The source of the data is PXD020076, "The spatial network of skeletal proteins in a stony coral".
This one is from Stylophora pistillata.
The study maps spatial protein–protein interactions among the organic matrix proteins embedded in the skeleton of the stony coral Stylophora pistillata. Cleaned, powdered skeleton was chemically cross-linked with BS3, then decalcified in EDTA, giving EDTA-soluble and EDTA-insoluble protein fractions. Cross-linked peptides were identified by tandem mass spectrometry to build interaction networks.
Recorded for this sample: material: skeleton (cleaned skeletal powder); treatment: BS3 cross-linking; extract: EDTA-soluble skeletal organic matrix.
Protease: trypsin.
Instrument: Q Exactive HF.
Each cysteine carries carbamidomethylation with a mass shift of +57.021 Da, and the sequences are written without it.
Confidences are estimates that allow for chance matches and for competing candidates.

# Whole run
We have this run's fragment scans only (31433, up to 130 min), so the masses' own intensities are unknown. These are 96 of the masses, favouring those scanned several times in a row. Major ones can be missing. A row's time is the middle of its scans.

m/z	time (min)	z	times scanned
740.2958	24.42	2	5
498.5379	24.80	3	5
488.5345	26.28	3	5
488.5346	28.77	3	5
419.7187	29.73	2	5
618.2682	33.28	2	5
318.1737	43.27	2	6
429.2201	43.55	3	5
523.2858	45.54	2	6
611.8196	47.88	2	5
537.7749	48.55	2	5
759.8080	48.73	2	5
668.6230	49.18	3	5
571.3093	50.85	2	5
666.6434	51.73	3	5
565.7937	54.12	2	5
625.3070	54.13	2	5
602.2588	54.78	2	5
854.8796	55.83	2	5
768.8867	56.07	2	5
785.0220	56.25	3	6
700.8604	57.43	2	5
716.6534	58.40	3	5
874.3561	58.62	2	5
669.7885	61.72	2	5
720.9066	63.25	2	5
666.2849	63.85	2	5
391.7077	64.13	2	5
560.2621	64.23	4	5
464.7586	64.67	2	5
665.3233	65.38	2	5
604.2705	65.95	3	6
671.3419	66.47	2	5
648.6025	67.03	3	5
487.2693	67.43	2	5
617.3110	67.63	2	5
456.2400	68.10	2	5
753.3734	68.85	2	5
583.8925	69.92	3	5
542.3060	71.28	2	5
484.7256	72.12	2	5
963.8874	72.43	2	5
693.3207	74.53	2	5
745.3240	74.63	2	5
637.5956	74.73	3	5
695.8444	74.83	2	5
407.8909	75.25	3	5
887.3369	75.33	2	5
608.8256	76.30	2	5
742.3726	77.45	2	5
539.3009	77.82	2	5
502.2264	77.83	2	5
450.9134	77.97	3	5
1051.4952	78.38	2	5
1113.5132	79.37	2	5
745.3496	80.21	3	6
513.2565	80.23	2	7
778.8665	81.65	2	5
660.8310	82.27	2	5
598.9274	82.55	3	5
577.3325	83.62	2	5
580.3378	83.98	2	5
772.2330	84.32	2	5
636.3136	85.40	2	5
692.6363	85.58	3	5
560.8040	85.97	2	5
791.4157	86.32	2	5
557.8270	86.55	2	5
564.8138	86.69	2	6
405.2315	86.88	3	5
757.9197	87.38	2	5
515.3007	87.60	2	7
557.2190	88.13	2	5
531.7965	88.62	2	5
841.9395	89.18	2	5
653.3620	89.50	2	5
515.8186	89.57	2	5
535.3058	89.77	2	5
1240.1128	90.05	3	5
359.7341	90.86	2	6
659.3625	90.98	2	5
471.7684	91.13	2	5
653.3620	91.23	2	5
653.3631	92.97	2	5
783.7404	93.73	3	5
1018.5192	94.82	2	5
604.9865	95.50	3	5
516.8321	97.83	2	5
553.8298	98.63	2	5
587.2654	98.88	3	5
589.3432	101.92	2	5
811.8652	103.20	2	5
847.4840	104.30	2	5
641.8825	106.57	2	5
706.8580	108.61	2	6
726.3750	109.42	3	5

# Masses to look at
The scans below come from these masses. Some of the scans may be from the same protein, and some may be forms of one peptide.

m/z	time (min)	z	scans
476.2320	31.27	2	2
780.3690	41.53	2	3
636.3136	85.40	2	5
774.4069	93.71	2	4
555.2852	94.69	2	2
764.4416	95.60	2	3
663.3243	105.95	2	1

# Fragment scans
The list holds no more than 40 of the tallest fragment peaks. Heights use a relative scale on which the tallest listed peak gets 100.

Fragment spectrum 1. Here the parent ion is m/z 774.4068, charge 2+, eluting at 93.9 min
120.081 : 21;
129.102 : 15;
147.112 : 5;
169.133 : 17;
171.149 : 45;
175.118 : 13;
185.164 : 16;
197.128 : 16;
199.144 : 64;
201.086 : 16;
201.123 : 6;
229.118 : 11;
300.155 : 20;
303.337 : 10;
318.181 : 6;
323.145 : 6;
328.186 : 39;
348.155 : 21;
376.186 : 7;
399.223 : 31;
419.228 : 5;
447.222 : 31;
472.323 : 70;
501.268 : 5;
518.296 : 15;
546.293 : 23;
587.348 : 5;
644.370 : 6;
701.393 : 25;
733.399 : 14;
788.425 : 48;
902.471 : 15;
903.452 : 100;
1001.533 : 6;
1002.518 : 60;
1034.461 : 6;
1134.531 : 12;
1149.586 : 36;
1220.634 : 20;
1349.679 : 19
Peptide call: VVEAFVN(+0.98)SGGN(+0.98)AILR
Estimated confidence: 99%
Alternative assignments: none close
Protein: Protocadherin Fat 4 (FAT4, A0A2B4T2G2)
Peak labels:
ion	m/z
imm. F	120.081
a2	171.149
y1	175.118
b2	199.144
internal EA	201.086
internal VE-CO	201.123
internal VE	229.118
internal VEA	300.155
internal AFV	318.181
b3	328.186
internal EAF	348.155
b4	399.223
internal VEAF	447.222
y4	472.323
a5	518.296
b5	546.293
y5	587.348
y6	644.370
y7	701.393
y8	788.425
y9	903.452
y10	1002.518
y11	1149.586
y12	1220.634
y13	1349.679

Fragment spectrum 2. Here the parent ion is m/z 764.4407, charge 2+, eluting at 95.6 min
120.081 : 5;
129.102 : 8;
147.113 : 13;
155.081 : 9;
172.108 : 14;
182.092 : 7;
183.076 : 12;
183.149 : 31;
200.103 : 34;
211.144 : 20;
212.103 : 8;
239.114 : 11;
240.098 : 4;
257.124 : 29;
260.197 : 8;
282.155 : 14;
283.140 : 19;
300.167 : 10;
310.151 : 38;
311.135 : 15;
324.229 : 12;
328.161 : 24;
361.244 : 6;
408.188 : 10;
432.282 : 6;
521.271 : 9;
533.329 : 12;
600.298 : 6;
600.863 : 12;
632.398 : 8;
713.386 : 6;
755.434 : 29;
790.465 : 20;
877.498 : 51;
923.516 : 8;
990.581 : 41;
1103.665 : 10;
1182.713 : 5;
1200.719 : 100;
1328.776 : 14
Peptide call: QAGAPLLSGTVTATIK
Estimated confidence: 99%
Alternative assignments: none close
Protein: Protocadherin Fat 4 (FAT4, A0A2B4T2G2)
Peak labels:
ion	m/z
y1-H2O	129.102
y1	147.113
a2	172.108
b2-H2O	182.092
b2-NH3	183.076
internal PL-CO	183.149
b2	200.103
internal PL	211.144
b3-H2O	239.114
b3-NH3	240.098
b3	257.124
y2	260.197
a4	300.167
b4-H2O	310.151
b4-NH3	311.135
internal PLL	324.229
b4	328.161
y3	361.244
b5-NH3	408.188
y4	432.282
b6-NH3	521.271
y5	533.329
y12++	600.863
y6	632.398
prec-H2O++	755.434
y8	790.465
y9	877.498
y10	990.581
y11	1103.665
y12-H2O	1182.713
y12	1200.719
y14	1328.776

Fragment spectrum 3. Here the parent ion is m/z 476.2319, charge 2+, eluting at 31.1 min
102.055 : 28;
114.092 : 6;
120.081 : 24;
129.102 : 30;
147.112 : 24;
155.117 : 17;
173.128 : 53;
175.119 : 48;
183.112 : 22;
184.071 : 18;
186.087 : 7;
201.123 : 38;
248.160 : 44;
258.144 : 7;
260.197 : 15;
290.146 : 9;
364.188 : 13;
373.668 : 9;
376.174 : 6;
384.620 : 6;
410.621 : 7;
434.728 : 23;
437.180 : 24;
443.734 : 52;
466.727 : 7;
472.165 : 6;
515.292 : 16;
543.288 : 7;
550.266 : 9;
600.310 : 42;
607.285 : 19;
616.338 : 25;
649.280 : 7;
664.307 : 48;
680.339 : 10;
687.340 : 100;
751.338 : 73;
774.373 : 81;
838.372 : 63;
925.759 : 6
Peptide call: LSSGGIM(+15.99)DR
Estimated confidence: 99%
Alternative assignments: none close
Protein: Protocadherin Fat 4 (FAT4, A0A2B4T2G2)
Peak labels:
ion	m/z
a2	173.128
y1	175.119
b2-H2O	183.112
b2	201.123
y2	290.146
y7++	376.174
y3	437.180
y5-CH4SO	543.288
y4	550.266
y6-CH4SO	600.310
y5	607.285
y6	664.307
y7-CH4SO	687.340
y7	751.338
y8-CH4SO	774.373
y8	838.372

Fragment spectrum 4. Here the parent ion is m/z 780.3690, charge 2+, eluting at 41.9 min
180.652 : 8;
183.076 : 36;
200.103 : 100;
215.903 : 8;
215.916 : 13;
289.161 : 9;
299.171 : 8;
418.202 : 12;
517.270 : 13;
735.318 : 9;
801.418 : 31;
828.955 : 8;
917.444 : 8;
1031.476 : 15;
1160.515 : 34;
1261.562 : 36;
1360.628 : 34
Peptide call: AQVTEDDGQVVENR
Estimated confidence: 99%
Alternative assignments: none close
Protein: Protocadherin Fat 4 (FAT4, A0A2B4T2G2)
Peak labels:
ion	m/z
b2-NH3	183.076
b2	200.103
y2	289.161
b3	299.171
y3	418.202
y4	517.270
y7	801.418
y9	1031.476
y10	1160.515
y11	1261.562
y12	1360.628

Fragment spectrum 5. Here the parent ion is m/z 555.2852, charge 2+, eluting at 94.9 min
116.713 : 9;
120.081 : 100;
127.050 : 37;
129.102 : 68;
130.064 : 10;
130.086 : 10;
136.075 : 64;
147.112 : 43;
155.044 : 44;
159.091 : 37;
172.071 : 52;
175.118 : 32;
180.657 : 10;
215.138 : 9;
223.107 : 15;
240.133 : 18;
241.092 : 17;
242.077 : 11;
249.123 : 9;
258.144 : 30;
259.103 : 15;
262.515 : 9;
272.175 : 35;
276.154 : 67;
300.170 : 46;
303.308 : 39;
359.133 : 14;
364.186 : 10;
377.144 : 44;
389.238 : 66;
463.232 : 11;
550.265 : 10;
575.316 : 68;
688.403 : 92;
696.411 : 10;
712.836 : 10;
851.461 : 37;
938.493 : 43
Peptide call: GNSYLWLEK
Estimated confidence: 99%
Alternative assignments: none close
Protein: Protocadherin Fat 4 (FAT4, A0A2B4T2G2)
Peak labels:
ion	m/z
y1-H2O	129.102
y1-NH3	130.086
imm. Y	136.075
y1	147.112
b2-NH3	155.044
imm. W	159.091
b2	172.071
b3-H2O	241.092
b3-NH3	242.077
y2-H2O	258.144
b3	259.103
internal LW-CO	272.175
y2	276.154
internal LW	300.170
internal SYL	364.186
y3	389.238
internal YLW	463.232
internal SYLW	550.265
y4	575.316
y5	688.403
y6	851.461
y7	938.493

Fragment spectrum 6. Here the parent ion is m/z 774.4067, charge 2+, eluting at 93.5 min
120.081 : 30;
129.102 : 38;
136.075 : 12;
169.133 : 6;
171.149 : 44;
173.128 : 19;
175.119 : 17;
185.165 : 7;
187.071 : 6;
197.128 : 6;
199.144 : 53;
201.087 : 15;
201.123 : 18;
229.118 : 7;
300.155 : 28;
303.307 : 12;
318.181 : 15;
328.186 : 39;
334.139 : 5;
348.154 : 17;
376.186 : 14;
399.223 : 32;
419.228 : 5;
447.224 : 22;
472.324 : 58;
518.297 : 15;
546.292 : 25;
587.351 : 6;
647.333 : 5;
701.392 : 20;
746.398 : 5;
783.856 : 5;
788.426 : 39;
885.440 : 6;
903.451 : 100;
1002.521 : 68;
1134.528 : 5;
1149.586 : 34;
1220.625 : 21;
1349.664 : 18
The same precursor as scan 1 and at about the same time. Shared peaks include scan 1's y5, y7, y8, y9, y10, y11, y12 and y13.
Peptide call: VVEAFVN(+0.98)SGGN(+0.98)AILR
Estimated confidence: 99%
Alternative assignments: none close
Protein: Protocadherin Fat 4 (FAT4, A0A2B4T2G2)
Peak labels:
ion	m/z
imm. F	120.081
a2	171.149
y1	175.119
internal N(+0.98)A	187.071
b2	199.144
internal EA	201.087
internal VE-CO	201.123
internal VE	229.118
internal VEA	300.155
internal AFV	318.181
b3	328.186
internal EAF	348.154
b4	399.223
internal VEAF	447.224
y4	472.324
a5	518.297
b5	546.292
y5	587.351
y7	701.392
y8	788.426
y9-H2O	885.440
y9	903.451
y10	1002.521
y11	1149.586
y12	1220.625
y13	1349.664

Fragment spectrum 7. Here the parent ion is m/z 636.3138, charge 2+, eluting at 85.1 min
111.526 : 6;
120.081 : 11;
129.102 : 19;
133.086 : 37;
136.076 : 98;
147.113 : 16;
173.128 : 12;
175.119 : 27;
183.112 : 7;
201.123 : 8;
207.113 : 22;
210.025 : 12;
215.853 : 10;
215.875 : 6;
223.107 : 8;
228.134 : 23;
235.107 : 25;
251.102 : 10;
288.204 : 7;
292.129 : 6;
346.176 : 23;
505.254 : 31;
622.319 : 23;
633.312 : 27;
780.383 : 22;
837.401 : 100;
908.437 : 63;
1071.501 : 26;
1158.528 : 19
Peptide call: ISYAGFQGCIR
Estimated confidence: 99%
Alternative assignments: none close
Protein: Protocadherin Fat 4 (FAT4, A0A2B4T2G2)
Peak labels:
ion	m/z
imm. F	120.081
imm. Y	136.076
a2	173.128
y1	175.119
b2-H2O	183.112
b2	201.123
internal YA-CO	207.113
internal SY-CO	223.107
internal YA	235.107
internal SY	251.102
y2	288.204
internal YAG	292.129
b3-H2O	346.176
y4	505.254
y5	633.312
y6	780.383
y7	837.401
y8	908.437
y9	1071.501
y10	1158.528

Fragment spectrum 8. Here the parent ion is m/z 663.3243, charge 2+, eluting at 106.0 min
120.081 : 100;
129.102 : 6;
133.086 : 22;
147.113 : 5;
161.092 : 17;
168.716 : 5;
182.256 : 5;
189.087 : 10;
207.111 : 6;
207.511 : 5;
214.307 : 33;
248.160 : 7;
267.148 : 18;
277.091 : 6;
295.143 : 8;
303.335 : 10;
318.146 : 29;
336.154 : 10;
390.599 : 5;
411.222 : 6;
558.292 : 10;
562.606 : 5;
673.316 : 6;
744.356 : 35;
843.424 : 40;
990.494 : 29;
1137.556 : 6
Peptide call: TSFFVADFYTK
Estimated confidence: 99%
Alternative assignments: none close
Protein: Protocadherin Fat 4 (FAT4, A0A2B4T2G2)
Peak labels:
ion	m/z
imm. F	120.081
y1-H2O	129.102
y1	147.113
a2	161.092
b2	189.087
y2	248.160
internal FF-CO	267.148
internal FF	295.143
b3-H2O	318.146
b3	336.154
y3	411.222
y4	558.292
y5	673.316
y6	744.356
y7	843.424
y8	990.494
y9	1137.556

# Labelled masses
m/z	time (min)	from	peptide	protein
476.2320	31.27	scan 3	LSSGGIM(+15.99)DR	FAT4
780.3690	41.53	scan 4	AQVTEDDGQVVENR	FAT4
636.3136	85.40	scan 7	ISYAGFQGCIR	FAT4
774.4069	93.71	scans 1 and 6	VVEAFVN(+0.98)SGGN(+0.98)AILR	FAT4
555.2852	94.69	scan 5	GNSYLWLEK	FAT4
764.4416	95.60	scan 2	QAGAPLLSGTVTATIK	FAT4
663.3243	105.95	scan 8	TSFFVADFYTK	FAT4

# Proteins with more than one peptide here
- Scans 1, 2, 3, 4, 5, 6, 7 and 8: 7 peptides of Protocadherin Fat 4 (FAT4, A0A2B4T2G2). These scans cover residues 2926-2941, 3394-3404, 3450-3458, 3589-3597, 3697-3710, 3746-3756 and 3974-3988 of its 4500 residues.